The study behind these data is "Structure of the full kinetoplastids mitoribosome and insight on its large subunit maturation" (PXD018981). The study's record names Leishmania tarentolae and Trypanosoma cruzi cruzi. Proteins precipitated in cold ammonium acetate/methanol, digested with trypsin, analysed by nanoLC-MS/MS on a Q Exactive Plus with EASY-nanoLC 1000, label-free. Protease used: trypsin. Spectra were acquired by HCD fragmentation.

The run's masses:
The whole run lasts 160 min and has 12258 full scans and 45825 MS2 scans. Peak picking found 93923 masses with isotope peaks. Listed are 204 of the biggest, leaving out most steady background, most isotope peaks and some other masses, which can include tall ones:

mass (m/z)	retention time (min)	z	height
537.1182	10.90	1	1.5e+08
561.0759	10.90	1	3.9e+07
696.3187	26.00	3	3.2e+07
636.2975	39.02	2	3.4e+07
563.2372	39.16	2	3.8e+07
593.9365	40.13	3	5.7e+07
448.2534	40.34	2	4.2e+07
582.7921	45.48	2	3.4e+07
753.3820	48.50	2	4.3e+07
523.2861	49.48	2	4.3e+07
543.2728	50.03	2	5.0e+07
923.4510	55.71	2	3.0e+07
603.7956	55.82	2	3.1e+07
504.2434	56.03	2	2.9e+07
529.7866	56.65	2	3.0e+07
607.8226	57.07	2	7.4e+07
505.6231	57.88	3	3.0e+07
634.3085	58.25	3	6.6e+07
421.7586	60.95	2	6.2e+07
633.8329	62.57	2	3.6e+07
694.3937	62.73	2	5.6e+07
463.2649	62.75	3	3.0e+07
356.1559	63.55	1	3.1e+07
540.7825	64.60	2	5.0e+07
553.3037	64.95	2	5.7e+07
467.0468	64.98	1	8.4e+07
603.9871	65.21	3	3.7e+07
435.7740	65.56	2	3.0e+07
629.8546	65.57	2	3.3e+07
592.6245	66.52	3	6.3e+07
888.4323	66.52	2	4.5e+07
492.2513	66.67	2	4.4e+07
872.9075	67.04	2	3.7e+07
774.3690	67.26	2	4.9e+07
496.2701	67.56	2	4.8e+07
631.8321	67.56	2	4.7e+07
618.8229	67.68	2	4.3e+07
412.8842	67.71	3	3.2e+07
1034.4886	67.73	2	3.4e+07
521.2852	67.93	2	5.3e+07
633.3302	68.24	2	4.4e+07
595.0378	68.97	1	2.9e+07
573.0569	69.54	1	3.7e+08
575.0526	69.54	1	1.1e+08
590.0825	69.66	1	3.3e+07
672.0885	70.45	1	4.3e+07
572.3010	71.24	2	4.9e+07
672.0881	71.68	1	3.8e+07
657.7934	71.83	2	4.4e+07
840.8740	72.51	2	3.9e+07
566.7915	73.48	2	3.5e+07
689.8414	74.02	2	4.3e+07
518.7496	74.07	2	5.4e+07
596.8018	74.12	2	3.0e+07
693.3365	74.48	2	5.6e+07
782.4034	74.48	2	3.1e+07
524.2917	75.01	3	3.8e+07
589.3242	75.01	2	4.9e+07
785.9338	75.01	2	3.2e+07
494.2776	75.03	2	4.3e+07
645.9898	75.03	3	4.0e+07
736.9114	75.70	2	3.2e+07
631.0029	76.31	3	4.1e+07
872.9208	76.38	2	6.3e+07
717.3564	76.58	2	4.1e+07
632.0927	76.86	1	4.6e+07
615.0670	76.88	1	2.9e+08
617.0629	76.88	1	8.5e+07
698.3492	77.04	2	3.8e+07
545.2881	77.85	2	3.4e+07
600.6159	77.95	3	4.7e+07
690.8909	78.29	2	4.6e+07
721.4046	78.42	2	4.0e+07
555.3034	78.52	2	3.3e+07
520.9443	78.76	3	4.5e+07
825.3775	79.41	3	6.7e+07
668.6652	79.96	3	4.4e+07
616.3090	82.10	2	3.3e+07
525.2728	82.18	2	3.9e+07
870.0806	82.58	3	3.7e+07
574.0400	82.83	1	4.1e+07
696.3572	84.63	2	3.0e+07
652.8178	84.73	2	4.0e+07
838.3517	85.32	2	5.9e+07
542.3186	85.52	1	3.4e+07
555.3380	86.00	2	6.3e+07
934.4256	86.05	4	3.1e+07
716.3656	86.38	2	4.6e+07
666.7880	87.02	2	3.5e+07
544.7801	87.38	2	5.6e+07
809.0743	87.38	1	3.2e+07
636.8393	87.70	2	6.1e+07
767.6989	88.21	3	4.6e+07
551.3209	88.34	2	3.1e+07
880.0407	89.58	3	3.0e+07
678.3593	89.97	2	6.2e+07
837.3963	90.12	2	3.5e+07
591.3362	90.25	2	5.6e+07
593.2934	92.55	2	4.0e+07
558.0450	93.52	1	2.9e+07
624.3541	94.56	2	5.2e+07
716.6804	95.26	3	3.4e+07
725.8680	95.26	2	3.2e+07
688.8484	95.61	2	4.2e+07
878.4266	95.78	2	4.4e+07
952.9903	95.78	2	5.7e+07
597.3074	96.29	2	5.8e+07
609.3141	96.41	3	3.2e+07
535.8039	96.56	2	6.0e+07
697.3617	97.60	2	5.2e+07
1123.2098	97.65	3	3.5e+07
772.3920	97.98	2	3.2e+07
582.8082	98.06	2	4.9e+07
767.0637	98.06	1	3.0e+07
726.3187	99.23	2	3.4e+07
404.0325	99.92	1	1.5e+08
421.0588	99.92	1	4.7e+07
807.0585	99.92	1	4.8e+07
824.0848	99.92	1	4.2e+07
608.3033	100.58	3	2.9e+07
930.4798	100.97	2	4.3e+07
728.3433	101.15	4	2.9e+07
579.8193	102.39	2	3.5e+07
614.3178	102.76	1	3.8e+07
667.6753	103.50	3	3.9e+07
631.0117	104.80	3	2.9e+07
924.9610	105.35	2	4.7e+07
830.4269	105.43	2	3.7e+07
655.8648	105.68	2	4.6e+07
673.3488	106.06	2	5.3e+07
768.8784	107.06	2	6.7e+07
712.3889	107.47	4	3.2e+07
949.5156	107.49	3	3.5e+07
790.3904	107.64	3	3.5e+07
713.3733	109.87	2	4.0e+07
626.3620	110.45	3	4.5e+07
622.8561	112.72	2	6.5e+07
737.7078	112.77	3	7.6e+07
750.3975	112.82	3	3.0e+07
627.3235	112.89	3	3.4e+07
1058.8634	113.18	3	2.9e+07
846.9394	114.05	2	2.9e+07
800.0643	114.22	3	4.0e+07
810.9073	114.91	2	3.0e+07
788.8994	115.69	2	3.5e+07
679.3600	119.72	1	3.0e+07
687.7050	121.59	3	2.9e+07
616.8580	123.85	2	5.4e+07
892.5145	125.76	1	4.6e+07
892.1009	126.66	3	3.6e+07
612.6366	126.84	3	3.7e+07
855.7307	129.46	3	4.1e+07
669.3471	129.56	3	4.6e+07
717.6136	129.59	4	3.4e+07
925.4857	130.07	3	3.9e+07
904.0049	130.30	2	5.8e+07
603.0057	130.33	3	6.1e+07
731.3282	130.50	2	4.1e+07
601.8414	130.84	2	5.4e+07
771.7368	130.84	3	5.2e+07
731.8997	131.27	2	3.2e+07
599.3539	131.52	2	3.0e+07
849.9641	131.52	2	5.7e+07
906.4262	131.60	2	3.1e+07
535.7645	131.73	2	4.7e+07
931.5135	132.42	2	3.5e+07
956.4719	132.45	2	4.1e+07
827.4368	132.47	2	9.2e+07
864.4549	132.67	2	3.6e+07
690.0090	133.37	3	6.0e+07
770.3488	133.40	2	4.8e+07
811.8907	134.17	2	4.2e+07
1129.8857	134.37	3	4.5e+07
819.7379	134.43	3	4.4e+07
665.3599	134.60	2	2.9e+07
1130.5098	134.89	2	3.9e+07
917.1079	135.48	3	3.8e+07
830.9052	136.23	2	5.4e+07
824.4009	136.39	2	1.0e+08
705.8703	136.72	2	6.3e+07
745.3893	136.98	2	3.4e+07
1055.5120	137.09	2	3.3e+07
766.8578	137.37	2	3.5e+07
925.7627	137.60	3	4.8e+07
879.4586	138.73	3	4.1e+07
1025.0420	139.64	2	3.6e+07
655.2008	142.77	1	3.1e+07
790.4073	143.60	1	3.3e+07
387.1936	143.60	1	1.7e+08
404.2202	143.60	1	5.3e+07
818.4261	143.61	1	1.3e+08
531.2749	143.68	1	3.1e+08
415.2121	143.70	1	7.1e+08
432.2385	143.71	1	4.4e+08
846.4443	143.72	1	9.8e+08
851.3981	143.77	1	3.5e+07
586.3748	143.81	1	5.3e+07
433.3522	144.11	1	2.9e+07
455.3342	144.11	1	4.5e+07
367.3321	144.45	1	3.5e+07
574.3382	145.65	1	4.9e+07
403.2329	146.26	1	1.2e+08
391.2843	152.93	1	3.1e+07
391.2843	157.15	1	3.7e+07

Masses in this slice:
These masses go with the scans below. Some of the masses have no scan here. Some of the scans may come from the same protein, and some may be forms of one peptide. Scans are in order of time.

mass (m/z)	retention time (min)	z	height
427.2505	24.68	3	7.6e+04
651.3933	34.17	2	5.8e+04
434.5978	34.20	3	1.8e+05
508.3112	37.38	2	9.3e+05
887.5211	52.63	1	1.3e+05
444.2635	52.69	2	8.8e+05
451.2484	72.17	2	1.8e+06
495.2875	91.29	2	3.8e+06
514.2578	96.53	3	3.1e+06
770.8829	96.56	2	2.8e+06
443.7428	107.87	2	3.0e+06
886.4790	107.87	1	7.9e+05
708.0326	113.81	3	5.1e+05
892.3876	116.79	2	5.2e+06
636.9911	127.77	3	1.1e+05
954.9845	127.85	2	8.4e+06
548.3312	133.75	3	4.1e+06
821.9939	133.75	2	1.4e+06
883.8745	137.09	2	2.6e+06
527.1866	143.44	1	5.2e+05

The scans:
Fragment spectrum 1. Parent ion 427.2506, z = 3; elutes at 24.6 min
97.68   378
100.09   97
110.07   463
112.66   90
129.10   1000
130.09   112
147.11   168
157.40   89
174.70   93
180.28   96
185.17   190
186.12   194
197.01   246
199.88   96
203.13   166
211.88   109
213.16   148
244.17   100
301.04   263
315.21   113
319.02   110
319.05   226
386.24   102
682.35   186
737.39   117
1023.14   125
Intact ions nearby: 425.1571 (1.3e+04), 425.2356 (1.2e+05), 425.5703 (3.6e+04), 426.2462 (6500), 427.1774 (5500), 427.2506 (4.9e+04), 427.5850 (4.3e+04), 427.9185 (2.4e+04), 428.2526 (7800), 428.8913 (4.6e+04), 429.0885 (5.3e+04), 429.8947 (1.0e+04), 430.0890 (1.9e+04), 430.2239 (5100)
Peak assignments: 110.07 is imm(H), 129.10 is y1-H2O, 130.09 is y1-NH3, 147.11 is y1, 244.17 is y2, 315.21 is y3, 386.24 is b4, 682.35 is y6
Candidate: TGKVIVTHEAPK (confidence 0.90)

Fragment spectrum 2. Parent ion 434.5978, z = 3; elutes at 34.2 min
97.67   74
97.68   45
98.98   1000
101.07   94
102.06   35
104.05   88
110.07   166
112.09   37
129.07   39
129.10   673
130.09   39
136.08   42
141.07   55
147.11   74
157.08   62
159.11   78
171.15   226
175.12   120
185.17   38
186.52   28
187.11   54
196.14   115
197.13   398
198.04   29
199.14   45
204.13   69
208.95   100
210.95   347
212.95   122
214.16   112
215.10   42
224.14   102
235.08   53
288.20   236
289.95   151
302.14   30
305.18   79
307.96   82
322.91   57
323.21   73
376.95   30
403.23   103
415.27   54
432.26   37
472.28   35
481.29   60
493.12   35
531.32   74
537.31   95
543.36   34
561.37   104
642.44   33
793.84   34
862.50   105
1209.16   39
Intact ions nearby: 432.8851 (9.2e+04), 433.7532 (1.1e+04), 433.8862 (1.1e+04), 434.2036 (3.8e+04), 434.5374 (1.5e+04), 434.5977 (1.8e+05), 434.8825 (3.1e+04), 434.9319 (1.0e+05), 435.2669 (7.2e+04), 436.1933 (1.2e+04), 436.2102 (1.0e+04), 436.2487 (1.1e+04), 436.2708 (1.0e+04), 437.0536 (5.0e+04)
Peak assignments: 101.07 is a1, 129.10 is y1-H2O, 130.09 is y1-NH3, 147.11 is y1, 187.11 is y2-NH3, 204.13 is y2, 214.16 is a2, 224.14 is b2-H2O, 305.18 is y3, 323.21 is b3-H2O, 415.27 is y4-H2O, 472.28 is y9-H2O²⁺, 481.29 is y9²⁺, 537.31 is b5-H2O, 543.36 is y5-H2O, 561.37 is y5, 642.44 is y6-H2O, 862.50 is y8
Candidate: QLVVDSVKKTGK (confidence 0.99)

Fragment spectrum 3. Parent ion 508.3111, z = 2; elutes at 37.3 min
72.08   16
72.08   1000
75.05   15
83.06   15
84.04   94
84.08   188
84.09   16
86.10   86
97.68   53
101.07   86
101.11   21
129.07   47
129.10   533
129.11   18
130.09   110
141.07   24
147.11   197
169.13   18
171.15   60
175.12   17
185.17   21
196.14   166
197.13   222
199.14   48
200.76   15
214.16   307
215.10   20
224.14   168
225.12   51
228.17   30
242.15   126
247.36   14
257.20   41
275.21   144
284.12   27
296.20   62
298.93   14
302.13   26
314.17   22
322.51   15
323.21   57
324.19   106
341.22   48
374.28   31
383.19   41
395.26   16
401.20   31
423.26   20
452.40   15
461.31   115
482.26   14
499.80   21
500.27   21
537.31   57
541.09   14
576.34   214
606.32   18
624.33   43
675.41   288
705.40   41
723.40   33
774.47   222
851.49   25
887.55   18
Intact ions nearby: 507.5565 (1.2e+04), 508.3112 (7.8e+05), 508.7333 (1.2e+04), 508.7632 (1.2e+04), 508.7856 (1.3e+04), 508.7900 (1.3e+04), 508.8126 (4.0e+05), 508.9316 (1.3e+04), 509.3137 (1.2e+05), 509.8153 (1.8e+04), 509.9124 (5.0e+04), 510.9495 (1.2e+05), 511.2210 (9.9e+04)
Against scan 2, this peptide measures about 286.16 Da lighter. Shared peaks include scan 2's y1. Moved by the same mass: that scan's y5 to 275.21 (y2 here), y8 to 576.34 (y5 here).
Peak assignments: 72.08 is imm(V), 84.04 is imm(Q-NH3), 84.08 is imm(K-NH3), 86.10 is imm(L/I), 101.07 is a1, 101.11 is imm(K), 129.10 is y1-H2O, 130.09 is y1-NH3, 147.11 is y1, 171.15 is int VV-CO, 199.14 is int VV, 214.16 is a2, 215.10 is int VD, 224.14 is b2-H2O, 225.12 is b2-NH3, 228.17 is int VK, 242.15 is b2, 257.20 is y2-H2O, 275.21 is y2, 284.12 is int VDS-H2O, 302.13 is int VDS, 314.17 is int VVD, 323.21 is b3-H2O, 324.19 is b3-NH3, 341.22 is b3, 374.28 is y3, 401.20 is int VVDS, 423.26 is b4-NH3, 461.31 is y4, 499.80 is precursor-NH3²⁺, 537.31 is b5-H2O, 576.34 is y5, 624.33 is b6-H2O, 675.41 is y6, 723.40 is b7-H2O, 774.47 is y7, 851.49 is b8-H2O, 887.55 is y8
Candidate: QLVVDSVKK (confidence 0.99)

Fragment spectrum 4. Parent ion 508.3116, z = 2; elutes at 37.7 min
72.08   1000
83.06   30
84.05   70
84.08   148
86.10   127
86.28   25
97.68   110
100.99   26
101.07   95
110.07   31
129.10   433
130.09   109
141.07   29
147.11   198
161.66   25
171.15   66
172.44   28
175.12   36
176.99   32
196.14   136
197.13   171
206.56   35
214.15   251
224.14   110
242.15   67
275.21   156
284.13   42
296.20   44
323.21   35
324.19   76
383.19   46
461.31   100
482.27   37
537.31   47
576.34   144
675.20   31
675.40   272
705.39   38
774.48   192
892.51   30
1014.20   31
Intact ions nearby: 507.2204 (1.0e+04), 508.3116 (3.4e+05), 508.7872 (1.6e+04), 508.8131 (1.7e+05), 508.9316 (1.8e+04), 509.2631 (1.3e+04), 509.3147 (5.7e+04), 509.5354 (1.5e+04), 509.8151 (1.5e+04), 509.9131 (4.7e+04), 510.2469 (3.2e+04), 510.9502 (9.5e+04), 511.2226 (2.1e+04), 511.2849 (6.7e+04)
The same precursor as scan 3 and at about the same time. Shared peaks include scan 3's b2, y1, y2, y4, y5, y6 and y7.
Peak assignments: 72.08 is imm(V), 84.05 is imm(Q-NH3), 84.08 is imm(K-NH3), 86.10 is imm(L/I), 101.07 is a1, 129.10 is y1-H2O, 130.09 is y1-NH3, 147.11 is y1, 214.15 is a2, 224.14 is b2-H2O, 242.15 is b2, 275.21 is y2, 323.21 is b3-H2O, 324.19 is b3-NH3, 461.31 is y4, 537.31 is b5-H2O, 576.34 is y5, 675.40 is y6, 774.48 is y7
Candidate: QLVVDSVKK (confidence 0.99)

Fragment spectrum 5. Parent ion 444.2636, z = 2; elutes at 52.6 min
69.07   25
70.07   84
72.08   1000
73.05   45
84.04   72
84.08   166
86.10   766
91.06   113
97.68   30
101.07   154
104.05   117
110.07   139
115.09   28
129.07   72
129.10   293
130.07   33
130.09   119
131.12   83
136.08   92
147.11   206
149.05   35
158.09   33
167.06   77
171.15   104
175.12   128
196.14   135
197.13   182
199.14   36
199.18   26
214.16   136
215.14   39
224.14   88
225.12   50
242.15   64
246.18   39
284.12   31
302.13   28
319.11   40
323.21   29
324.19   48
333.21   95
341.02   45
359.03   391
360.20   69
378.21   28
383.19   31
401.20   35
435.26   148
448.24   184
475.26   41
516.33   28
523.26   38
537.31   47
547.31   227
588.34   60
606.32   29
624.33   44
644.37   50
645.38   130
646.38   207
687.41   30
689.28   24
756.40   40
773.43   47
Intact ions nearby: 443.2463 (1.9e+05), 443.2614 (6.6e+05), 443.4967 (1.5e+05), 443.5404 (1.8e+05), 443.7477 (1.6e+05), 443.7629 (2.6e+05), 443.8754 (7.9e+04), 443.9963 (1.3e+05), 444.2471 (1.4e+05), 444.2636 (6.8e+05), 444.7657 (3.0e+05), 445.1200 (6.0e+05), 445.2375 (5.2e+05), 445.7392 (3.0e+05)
Relative to scan 3, the neutral mass is about 128.10 Da lighter. Shared peaks include scan 3's b2 and y1. Shifted by that mass: that scan's y3 to 246.18 (y2 here), y4 to 333.21 (y3 here), y5 to 448.24 (y4 here), y6 to 547.31 (y5 here), y7 to 646.38 (y6 here).
Peak assignments: 72.08 is imm(V), 84.04 is imm(Q-NH3), 84.08 is imm(K-NH3), 86.10 is imm(L/I), 101.07 is a1, 129.10 is y1-H2O, 130.09 is y1-NH3, 147.11 is y1, 171.15 is int VV-CO, 199.14 is int VV, 214.16 is a2, 224.14 is b2-H2O, 225.12 is b2-NH3, 242.15 is b2, 246.18 is y2, 284.12 is int VDS-H2O, 302.13 is int VDS, 323.21 is b3-H2O, 324.19 is b3-NH3, 333.21 is y3, 401.20 is int VVDS, 435.26 is precursor-H2O²⁺, 448.24 is y4, 537.31 is b5-H2O, 547.31 is y5, 624.33 is b6-H2O, 646.38 is y6
Candidate: QLVVDSVK (confidence 0.99)

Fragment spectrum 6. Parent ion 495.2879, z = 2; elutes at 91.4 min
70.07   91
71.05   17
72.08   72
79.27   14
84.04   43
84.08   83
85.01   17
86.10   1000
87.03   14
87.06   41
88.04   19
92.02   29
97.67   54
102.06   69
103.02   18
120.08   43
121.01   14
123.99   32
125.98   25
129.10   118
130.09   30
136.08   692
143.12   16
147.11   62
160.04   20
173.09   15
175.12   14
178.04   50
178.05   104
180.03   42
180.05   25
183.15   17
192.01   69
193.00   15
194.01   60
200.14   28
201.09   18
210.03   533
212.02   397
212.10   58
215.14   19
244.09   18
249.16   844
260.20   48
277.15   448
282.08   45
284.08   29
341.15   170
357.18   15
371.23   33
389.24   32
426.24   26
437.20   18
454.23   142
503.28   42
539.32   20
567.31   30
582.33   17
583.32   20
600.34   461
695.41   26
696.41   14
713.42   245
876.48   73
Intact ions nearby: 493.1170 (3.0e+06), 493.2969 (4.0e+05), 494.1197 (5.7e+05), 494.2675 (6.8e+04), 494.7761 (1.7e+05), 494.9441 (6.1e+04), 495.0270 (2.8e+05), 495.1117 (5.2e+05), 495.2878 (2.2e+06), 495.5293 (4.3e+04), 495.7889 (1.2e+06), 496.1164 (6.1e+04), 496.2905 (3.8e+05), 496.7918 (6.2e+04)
Peak assignments: 70.07 is imm(P), 84.04 is imm(E-H2O), 84.08 is imm(K-NH3), 86.10 is imm(L/I), 87.06 is imm(N), 102.06 is imm(E), 129.10 is y1-H2O, 130.09 is y1-NH3, 136.08 is imm(Y), 147.11 is y1, 212.10 is int PN, 244.09 is int NE, 249.16 is a2, 260.20 is y2, 277.15 is b2, 341.15 is int PNE, 357.18 is int NEL, 371.23 is y3-H2O, 389.24 is y3, 454.23 is int LPNE, 503.28 is y4, 582.33 is y5-H2O, 600.34 is y5, 695.41 is y6-H2O, 713.42 is y6, 876.48 is y7
Candidate: LYLPNELK (confidence 0.99)

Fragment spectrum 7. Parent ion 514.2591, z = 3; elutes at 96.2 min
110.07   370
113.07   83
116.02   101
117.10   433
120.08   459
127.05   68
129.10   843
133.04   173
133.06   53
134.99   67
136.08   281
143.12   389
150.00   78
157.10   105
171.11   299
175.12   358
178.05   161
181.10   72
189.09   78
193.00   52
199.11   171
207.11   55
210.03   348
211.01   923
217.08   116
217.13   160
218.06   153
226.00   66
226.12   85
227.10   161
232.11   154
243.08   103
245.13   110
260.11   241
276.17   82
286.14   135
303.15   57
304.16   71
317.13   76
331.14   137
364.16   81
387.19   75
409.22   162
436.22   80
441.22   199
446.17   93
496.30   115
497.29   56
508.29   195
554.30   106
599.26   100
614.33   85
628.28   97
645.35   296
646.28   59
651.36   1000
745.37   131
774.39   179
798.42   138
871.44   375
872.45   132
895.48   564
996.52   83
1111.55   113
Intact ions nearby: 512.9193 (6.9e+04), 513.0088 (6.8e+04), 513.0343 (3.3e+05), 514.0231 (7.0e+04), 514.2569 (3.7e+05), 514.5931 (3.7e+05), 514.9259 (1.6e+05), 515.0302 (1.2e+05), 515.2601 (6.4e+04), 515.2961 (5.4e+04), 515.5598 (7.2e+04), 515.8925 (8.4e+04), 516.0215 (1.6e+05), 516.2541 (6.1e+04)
Peak assignments: 110.07 is imm(H), 120.08 is imm(F), 133.04 is imm(C(cam)), 175.12 is y1, 232.11 is a2, 260.11 is b2, 286.14 is int GLD, 304.16 is y2, 317.13 is b3, 331.14 is int C(cam)GL, 387.19 is int GLDT, 441.22 is y3, 446.17 is int C(cam)GLD, 554.30 is y4, 628.28 is b6-H2O, 646.28 is b6, 651.36 is y5, 798.42 is y6, 895.48 is y7, 996.52 is y8, 1111.55 is y9
Candidate: VC(cam)GLDTPFPLHER (confidence 0.99)

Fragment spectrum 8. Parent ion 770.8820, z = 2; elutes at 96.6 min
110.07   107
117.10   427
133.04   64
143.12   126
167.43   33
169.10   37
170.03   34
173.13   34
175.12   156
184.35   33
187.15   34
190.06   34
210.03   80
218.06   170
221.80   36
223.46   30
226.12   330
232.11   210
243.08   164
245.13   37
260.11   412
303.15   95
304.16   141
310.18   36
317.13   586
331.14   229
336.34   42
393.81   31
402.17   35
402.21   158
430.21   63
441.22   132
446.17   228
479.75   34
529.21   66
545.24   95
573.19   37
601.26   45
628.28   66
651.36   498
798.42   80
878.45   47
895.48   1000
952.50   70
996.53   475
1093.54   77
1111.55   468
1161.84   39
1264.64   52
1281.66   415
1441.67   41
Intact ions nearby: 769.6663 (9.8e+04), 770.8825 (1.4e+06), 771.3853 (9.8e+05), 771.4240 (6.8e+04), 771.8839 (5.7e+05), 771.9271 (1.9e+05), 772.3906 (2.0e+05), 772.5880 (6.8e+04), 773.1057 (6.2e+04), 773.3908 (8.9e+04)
The same neutral mass as scan 7, in a different charge state and at about the same time. Recurring here: scan 7's y1, y2, y3, y5, y6, y7, y8 and y9.
Peak assignments: 110.07 is imm(H), 133.04 is imm(C(cam)), 175.12 is y1, 190.06 is int C(cam)G-CO, 218.06 is int C(cam)G, 232.11 is a2, 245.13 is int PF, 260.11 is b2, 304.16 is y2, 317.13 is b3, 331.14 is int C(cam)GL, 430.21 is b4, 441.22 is y3, 446.17 is int C(cam)GLD, 545.24 is b5, 628.28 is b6-H2O, 651.36 is y5, 798.42 is y6, 878.45 is y7-NH3, 895.48 is y7, 996.53 is y8, 1093.54 is y9-H2O, 1111.55 is y9, 1264.64 is y11-NH3, 1281.66 is y11
Candidate: VC(cam)GLDTPFPLHER (confidence 0.99)

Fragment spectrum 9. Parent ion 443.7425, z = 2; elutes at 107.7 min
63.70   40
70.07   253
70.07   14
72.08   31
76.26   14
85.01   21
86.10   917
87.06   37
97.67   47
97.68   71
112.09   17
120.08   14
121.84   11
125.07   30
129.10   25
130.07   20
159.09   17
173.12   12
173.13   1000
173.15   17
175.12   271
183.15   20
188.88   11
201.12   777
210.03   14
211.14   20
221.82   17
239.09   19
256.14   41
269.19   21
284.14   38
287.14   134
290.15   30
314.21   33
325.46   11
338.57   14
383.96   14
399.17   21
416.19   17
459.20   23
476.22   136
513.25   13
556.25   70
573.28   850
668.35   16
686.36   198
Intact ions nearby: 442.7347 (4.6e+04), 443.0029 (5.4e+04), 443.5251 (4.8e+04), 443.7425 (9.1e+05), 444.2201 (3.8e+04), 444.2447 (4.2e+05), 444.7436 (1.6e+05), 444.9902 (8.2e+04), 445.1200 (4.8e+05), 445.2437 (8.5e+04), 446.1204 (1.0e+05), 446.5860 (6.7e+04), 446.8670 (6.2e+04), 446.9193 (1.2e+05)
Peak assignments: 70.07 is imm(P), 86.10 is imm(L/I), 112.09 is imm(R-NH3), 159.09 is imm(W), 173.13 is a2, 175.12 is y1, 183.15 is int LP-CO, 201.12 is b2, 211.14 is int LP, 256.14 is int PW-CO, 284.14 is int PW, 287.14 is y4²⁺, 290.15 is y2, 314.21 is b3, 399.17 is int PWD, 459.20 is y3-NH3, 476.22 is y3, 556.25 is y4-NH3, 573.28 is y4, 668.35 is y5-H2O, 686.36 is y5
Candidate: SLLPWDR (confidence 0.99)

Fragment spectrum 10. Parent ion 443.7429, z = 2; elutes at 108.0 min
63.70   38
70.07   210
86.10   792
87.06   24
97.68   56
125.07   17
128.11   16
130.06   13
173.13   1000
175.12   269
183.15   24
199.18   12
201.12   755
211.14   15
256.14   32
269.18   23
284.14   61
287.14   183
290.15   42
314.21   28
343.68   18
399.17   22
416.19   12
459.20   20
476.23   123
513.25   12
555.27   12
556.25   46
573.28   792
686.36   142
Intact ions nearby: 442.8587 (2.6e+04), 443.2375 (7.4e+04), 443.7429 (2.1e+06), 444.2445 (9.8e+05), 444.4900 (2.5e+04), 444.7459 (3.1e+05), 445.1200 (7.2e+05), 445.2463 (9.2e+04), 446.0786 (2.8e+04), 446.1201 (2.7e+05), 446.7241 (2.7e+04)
The same precursor as scan 9 and at about the same time. Recurring here: that scan's b2, b3, y1, y2, y3, y4, y4²⁺ and y5.
Peak assignments: 70.07 is imm(P), 86.10 is imm(L/I), 173.13 is a2, 175.12 is y1, 183.15 is int LP-CO, 201.12 is b2, 211.14 is int LP, 256.14 is int PW-CO, 284.14 is int PW, 287.14 is y4²⁺, 290.15 is y2, 314.21 is b3, 343.68 is y5²⁺, 399.17 is int PWD, 459.20 is y3-NH3, 476.23 is y3, 555.27 is y4-H2O, 556.25 is y4-NH3, 573.28 is y4, 686.36 is y5
Candidate: SLLPWDR (confidence 0.99)

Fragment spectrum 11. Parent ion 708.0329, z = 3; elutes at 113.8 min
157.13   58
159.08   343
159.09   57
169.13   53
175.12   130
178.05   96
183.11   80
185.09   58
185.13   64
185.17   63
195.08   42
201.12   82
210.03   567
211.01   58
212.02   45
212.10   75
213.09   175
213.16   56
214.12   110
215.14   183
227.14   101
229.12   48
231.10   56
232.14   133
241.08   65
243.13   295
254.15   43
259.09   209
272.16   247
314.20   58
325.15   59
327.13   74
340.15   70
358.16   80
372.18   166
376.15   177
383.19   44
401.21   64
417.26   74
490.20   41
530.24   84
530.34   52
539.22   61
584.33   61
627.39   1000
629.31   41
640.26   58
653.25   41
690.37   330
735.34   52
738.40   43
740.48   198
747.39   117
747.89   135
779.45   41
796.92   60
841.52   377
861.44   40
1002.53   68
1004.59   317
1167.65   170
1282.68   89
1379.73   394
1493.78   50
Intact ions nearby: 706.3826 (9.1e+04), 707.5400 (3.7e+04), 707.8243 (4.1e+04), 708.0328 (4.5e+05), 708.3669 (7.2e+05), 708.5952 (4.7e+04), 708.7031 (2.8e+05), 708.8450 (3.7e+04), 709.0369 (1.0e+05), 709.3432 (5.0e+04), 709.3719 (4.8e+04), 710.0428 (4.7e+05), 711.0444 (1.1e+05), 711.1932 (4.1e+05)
Peak assignments: 157.13 is int AI-CO, 159.08 is b2, 175.12 is y1, 185.09 is int PD-CO, 185.13 is int AI, 201.12 is int EV-CO, 212.10 is int NP, 213.09 is int PD, 214.12 is int VN, 215.14 is int TL, 229.12 is int EV, 231.10 is int EE-CO, 232.14 is y2, 241.08 is int EE-H2O, 243.13 is int IE, 254.15 is b3-H2O, 259.09 is int EE, 272.16 is b3, 314.20 is y6²⁺, 327.13 is int NPD, 340.15 is int EEV-H2O, 358.16 is int EEV, 372.18 is int IEE, 376.15 is int PDY, 383.19 is b4-H2O, 401.21 is b4, 417.26 is y4, 490.20 is int NPDY, 530.24 is b5, 530.34 is y5, 539.22 is int PDYY, 584.33 is y10²⁺, 627.39 is y6, 629.31 is b6, 640.26 is int PDYYT, 690.37 is y12²⁺, 740.48 is y7, 747.39 is y13²⁺, 747.89 is y13²⁺ iso1, 796.92 is y14²⁺, 841.52 is y8, 861.44 is y15²⁺, 1004.59 is y9, 1167.65 is y10, 1282.68 is y11, 1379.73 is y12, 1493.78 is y13
Candidate: SAIEEVNPDYYTLPLGKGR (confidence 0.99)

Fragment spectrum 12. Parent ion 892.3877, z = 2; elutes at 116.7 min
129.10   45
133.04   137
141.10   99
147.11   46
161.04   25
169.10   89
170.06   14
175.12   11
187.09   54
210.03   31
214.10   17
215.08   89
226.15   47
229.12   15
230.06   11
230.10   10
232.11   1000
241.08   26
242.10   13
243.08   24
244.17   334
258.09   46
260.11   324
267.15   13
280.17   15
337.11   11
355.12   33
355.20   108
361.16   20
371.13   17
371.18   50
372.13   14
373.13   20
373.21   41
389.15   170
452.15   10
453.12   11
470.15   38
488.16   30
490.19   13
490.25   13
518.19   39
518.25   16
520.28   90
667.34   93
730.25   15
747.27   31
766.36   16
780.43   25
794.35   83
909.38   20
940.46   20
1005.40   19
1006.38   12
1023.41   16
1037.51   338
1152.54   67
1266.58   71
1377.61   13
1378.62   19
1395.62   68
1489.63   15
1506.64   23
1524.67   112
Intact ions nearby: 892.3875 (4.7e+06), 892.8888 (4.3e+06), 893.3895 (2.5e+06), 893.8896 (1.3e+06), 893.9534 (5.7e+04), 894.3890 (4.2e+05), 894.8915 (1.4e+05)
Peak assignments: 129.10 is y1-H2O, 133.04 is a1, 147.11 is y1, 226.15 is y2-H2O, 229.12 is int VE, 230.10 is int PC(cam)-CO, 232.11 is a2, 242.10 is b2-H2O, 244.17 is y2, 258.09 is int PC(cam), 260.11 is b2, 355.12 is int EEN-H2O, 355.20 is y3-H2O, 361.16 is a3, 371.13 is b3-H2O, 371.18 is int PC(cam)L, 373.13 is int EEN, 373.21 is y3, 389.15 is b3, 488.16 is int EEND, 518.19 is b4, 520.28 is y4, 667.34 is y5, 747.27 is b6, 780.43 is y6, 794.35 is int PC(cam)LFFE, 940.46 is y7, 1037.51 is y8, 1152.54 is y9, 1266.58 is y10, 1377.61 is y11-H2O, 1378.62 is y11-H2O iso1, 1395.62 is y11, 1506.64 is y12-H2O, 1524.67 is y12
Candidate: C(cam)VEENDPC(cam)LFFEPK (confidence 0.99)

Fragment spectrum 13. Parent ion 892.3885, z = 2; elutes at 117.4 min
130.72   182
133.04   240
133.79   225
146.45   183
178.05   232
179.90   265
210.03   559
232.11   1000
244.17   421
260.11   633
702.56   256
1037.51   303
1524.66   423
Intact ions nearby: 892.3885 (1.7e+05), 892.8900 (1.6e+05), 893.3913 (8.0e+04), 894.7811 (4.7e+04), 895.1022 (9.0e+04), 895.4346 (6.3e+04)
The same precursor as scan 12. Shared peaks include scan 12's b2, y2, y8 and y12.
Peak assignments: 133.04 is a1, 232.11 is a2, 244.17 is y2, 260.11 is b2, 1037.51 is y8, 1524.66 is y12
Candidate: C(cam)VEENDPC(cam)LFFEPK (confidence 0.60)

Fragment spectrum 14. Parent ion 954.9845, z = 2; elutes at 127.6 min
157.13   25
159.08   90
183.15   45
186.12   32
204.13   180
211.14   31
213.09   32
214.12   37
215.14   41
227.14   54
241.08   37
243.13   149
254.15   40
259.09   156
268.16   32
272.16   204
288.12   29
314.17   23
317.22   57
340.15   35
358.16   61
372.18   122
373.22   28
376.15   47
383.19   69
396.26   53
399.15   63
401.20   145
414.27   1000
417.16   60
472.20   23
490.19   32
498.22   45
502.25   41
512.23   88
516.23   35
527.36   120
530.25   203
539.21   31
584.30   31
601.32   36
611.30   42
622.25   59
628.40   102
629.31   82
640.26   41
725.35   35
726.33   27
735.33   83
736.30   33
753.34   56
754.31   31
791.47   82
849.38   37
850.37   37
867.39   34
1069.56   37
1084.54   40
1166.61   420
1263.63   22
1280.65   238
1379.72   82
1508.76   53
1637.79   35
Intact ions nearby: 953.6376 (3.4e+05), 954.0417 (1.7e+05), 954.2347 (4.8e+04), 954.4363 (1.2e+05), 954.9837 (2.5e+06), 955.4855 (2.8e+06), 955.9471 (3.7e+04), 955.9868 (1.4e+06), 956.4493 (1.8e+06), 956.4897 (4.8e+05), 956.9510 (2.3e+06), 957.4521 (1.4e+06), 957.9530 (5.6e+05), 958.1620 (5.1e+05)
Compared with scan 11, this peptide measures about 213.12 Da lighter. Shared peaks include scan 11's b2, b3, b4, b5 and b6. Shifted by that mass: scan 11's y4 to 204.13 (y2 here), y5 to 317.22 (y3 here), y6 to 414.27 (y4 here), y7 to 527.36 (y5 here), y8 to 628.40 (y6 here).
Peak assignments: 159.08 is b2, 183.15 is int LP-CO, 186.12 is y2-H2O, 204.13 is y2, 211.14 is int LP, 213.09 is int PD, 214.12 is int VN, 215.14 is int TL, 241.08 is int EE-H2O, 243.13 is int IE, 254.15 is b3-H2O, 259.09 is int EE, 268.16 is int PLG, 272.16 is b3, 314.17 is int AIE, 317.22 is y3, 340.15 is int EEV-H2O, 358.16 is int EEV, 372.18 is int IEE, 376.15 is int PDY, 383.19 is b4-H2O, 396.26 is y4-H2O, 401.20 is b4, 414.27 is y4, 472.20 is int EEVN, 490.19 is int NPDY, 502.25 is a5, 512.23 is b5-H2O, 527.36 is y5, 530.25 is b5, 539.21 is int PDYY, 601.32 is a6, 611.30 is b6-H2O, 628.40 is y6, 629.31 is b6, 640.26 is int PDYYT, 725.35 is b7-H2O, 726.33 is b7-NH3, 753.34 is int PDYYTL, 791.47 is y7, 1069.56 is y9, 1166.61 is y10, 1263.63 is y11-NH3, 1280.65 is y11, 1379.72 is y12, 1508.76 is y13, 1637.79 is y14
Candidate: SAIEEVNPDYYTLPLGK (confidence 0.99)

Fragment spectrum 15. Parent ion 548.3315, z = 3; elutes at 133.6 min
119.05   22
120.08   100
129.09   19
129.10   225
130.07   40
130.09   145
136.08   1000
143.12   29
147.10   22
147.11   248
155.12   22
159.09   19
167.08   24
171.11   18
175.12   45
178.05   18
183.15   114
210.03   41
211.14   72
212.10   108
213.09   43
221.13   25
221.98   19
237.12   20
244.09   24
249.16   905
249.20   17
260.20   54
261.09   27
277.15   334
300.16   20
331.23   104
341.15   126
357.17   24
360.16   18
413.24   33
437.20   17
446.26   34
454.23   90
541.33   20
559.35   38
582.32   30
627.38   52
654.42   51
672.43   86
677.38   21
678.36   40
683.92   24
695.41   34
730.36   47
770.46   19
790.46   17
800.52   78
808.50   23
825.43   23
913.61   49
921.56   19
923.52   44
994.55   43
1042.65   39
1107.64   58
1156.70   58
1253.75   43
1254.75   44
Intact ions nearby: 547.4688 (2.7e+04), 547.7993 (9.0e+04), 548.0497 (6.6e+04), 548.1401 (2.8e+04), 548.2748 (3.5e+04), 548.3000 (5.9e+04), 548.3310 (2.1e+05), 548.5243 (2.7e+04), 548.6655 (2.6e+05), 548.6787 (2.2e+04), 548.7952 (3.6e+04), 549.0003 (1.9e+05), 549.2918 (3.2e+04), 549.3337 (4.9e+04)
Relative to scan 6, this peptide measures about 653.41 Da heavier. Shared peaks include that scan's b2, y1 and y2. Moved by the same mass: scan 6's y3 to 1042.65 (y9 here), y4 to 1156.70 (y10 here), y5 to 1253.75 (y11 here).
Peak assignments: 129.10 is y1-H2O, 130.09 is y1-NH3, 136.08 is imm(Y), 147.11 is y1, 183.15 is int LP-CO, 211.14 is int LP, 212.10 is int PN, 244.09 is int NE, 249.16 is a2, 260.20 is y2, 277.15 is b2, 300.16 is int LDA, 331.23 is y3, 341.15 is int PNE, 357.17 is int NEL, 413.24 is int LLDA, 446.26 is y4, 454.23 is int LPNE, 541.33 is y5-H2O, 559.35 is y5, 582.32 is int PNELK, 627.38 is y11²⁺, 654.42 is y6-H2O, 672.43 is y6, 683.92 is y12²⁺, 695.41 is int PNELKL, 800.52 is y7, 913.61 is y8, 1042.65 is y9, 1156.70 is y10, 1253.75 is y11, 1254.75 is y11 iso1
Candidate: LYLPNELKLLDAIK (confidence 0.99)

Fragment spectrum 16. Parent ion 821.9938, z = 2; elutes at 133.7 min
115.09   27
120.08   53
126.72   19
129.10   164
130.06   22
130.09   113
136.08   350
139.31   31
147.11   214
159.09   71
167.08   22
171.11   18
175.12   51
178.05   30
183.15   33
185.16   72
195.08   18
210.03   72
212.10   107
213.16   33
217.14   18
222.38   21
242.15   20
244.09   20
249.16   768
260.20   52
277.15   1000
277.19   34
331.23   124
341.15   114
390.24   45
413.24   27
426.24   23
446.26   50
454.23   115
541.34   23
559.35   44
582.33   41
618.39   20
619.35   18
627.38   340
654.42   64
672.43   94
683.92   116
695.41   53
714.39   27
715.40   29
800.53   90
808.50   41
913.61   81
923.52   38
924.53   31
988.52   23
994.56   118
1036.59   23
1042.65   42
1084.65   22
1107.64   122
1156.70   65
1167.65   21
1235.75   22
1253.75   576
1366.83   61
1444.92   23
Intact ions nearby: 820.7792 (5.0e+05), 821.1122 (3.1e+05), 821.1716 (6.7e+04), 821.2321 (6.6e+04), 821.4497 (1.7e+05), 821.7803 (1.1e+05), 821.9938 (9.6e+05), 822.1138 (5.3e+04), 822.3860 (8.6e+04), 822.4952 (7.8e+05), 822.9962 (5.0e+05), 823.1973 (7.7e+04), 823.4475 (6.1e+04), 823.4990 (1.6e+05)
The same neutral mass as scan 15, at another charge and at about the same time. Recurring here: scan 15's y6, y7, y8, y9, y10, y11, y11²⁺ and y12²⁺.
Peak assignments: 129.10 is y1-H2O, 130.09 is y1-NH3, 136.08 is imm(Y), 147.11 is y1, 212.10 is int PN, 244.09 is int NE, 249.16 is a2, 260.20 is y2, 277.15 is b2, 331.23 is y3, 341.15 is int PNE, 390.24 is b3, 413.24 is int LLDA, 446.26 is y4, 454.23 is int LPNE, 541.34 is y5-H2O, 559.35 is y5, 582.33 is int PNELK, 627.38 is y11²⁺, 654.42 is y6-H2O, 672.43 is y6, 683.92 is y12²⁺, 695.41 is int PNELKL, 800.53 is y7, 913.61 is y8, 1042.65 is y9, 1084.65 is b9, 1156.70 is y10, 1235.75 is y11-H2O, 1253.75 is y11, 1366.83 is y12
Candidate: LYLPNELKLLDAIK (confidence 0.99)

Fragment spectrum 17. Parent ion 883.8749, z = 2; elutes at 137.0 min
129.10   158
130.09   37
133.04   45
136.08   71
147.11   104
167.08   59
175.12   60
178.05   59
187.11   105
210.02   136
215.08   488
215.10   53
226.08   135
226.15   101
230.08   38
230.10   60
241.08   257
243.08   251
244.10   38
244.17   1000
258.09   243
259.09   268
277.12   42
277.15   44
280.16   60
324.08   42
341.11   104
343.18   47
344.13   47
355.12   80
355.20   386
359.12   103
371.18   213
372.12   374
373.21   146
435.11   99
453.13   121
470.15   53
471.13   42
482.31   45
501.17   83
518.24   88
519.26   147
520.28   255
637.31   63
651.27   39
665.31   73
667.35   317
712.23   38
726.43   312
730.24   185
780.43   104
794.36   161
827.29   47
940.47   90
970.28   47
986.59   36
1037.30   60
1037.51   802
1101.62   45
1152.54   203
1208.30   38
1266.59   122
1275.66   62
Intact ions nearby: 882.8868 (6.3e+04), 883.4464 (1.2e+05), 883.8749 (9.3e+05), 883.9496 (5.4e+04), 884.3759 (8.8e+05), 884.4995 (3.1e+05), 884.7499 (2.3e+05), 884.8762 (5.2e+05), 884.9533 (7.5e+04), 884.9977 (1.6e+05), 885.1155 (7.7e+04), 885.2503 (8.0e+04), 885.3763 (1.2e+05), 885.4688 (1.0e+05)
Against scan 12, this peptide measures about 17.03 Da lighter. Recurring here: that scan's y3, y4, y5, y6, y7, y8, y9 and y10. Moved by the same mass: that scan's b2 to 243.08, b3 to 372.12, b4 to 501.17, b6 to 730.24.
Peak assignments: 129.10 is y1-H2O, 130.09 is y1-NH3, 133.04 is imm(C(cam)), 147.11 is y1, 215.08 is a2, 226.08 is int EN-H2O, 226.15 is y2-H2O, 230.08 is int ND, 230.10 is int PC(cam)-CO, 241.08 is int EE-H2O, 243.08 is b2, 244.10 is int EN, 244.17 is y2, 258.09 is int PC(cam), 259.09 is int EE, 277.12 is int FE, 341.11 is int END-H2O, 344.13 is a3, 355.20 is y3-H2O, 359.12 is int END, 371.18 is int PC(cam)L, 372.12 is b3, 373.21 is y3, 501.17 is b4, 518.24 is int PC(cam)LF, 519.26 is y8²⁺, 520.28 is y4, 665.31 is int PC(cam)LFF, 667.35 is y5, 712.23 is b6-H2O, 730.24 is b6, 780.43 is y6, 794.36 is int PC(cam)LFFE, 827.29 is b7, 940.47 is y7, 970.28 is b8-NH3, 1037.51 is y8, 1152.54 is y9, 1266.59 is y10
Candidate: C(pyrocam)VEENDPC(cam)LFFEPK (confidence 0.75)

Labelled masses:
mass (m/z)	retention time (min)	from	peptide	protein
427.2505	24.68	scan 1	TGKVIVTHEAPK	3-methyl-2-oxobutanoate dehydrogenase (2-methylpropanoyl-transferring) (A0A640KSL7)
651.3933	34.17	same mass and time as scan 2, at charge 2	QLVVDSVKKTGK	3-methyl-2-oxobutanoate dehydrogenase (2-methylpropanoyl-transferring) (A0A640KSL7)
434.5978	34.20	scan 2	QLVVDSVKKTGK	3-methyl-2-oxobutanoate dehydrogenase (2-methylpropanoyl-transferring) (A0A640KSL7)
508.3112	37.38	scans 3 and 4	QLVVDSVKK	3-methyl-2-oxobutanoate dehydrogenase (2-methylpropanoyl-transferring) (A0A640KSL7)
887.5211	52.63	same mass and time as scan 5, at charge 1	QLVVDSVK	3-methyl-2-oxobutanoate dehydrogenase (2-methylpropanoyl-transferring) (A0A640KSL7)
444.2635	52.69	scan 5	QLVVDSVK	3-methyl-2-oxobutanoate dehydrogenase (2-methylpropanoyl-transferring) (A0A640KSL7)
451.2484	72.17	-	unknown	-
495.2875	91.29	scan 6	LYLPNELK	3-methyl-2-oxobutanoate dehydrogenase (2-methylpropanoyl-transferring) (A0A640KSL7)
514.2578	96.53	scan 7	VC(cam)GLDTPFPLHER	3-methyl-2-oxobutanoate dehydrogenase (2-methylpropanoyl-transferring) (A0A640KSL7)
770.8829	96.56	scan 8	VC(cam)GLDTPFPLHER	3-methyl-2-oxobutanoate dehydrogenase (2-methylpropanoyl-transferring) (A0A640KSL7)
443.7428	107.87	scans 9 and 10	SLLPWDR	3-methyl-2-oxobutanoate dehydrogenase (2-methylpropanoyl-transferring) (A0A640KSL7)
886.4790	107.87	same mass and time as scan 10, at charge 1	SLLPWDR	3-methyl-2-oxobutanoate dehydrogenase (2-methylpropanoyl-transferring) (A0A640KSL7)
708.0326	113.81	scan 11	SAIEEVNPDYYTLPLGKGR	3-methyl-2-oxobutanoate dehydrogenase (2-methylpropanoyl-transferring) (A0A640KSL7)
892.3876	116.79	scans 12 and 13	C(cam)VEENDPC(cam)LFFEPK	3-methyl-2-oxobutanoate dehydrogenase (2-methylpropanoyl-transferring) (A0A640KSL7)
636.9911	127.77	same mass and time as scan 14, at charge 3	SAIEEVNPDYYTLPLGK	3-methyl-2-oxobutanoate dehydrogenase (2-methylpropanoyl-transferring) (A0A640KSL7)
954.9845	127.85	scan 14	SAIEEVNPDYYTLPLGK	3-methyl-2-oxobutanoate dehydrogenase (2-methylpropanoyl-transferring) (A0A640KSL7)
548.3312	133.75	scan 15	LYLPNELKLLDAIK	3-methyl-2-oxobutanoate dehydrogenase (2-methylpropanoyl-transferring) (A0A640KSL7)
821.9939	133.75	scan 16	LYLPNELKLLDAIK	3-methyl-2-oxobutanoate dehydrogenase (2-methylpropanoyl-transferring) (A0A640KSL7)
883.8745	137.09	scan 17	C(pyrocam)VEENDPC(cam)LFFEPK (uncertain)	3-methyl-2-oxobutanoate dehydrogenase (2-methylpropanoyl-transferring) (A0A640KSL7), if the peptide is right
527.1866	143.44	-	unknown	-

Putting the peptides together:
- Scans 1, 2, 3, 4, 5, 6, 7, 8, 9, 10, 11, 12, 14, 15 and 16: 11 peptides of 3-methyl-2-oxobutanoate dehydrogenase (2-methylpropanoyl-transferring) (LtaPh_3501600, A0A640KSL7). These scans cover residues 204-217, 222-240, 281-308 and 335-361 of its 366 residues. Scans 13 and 17 may belong here too.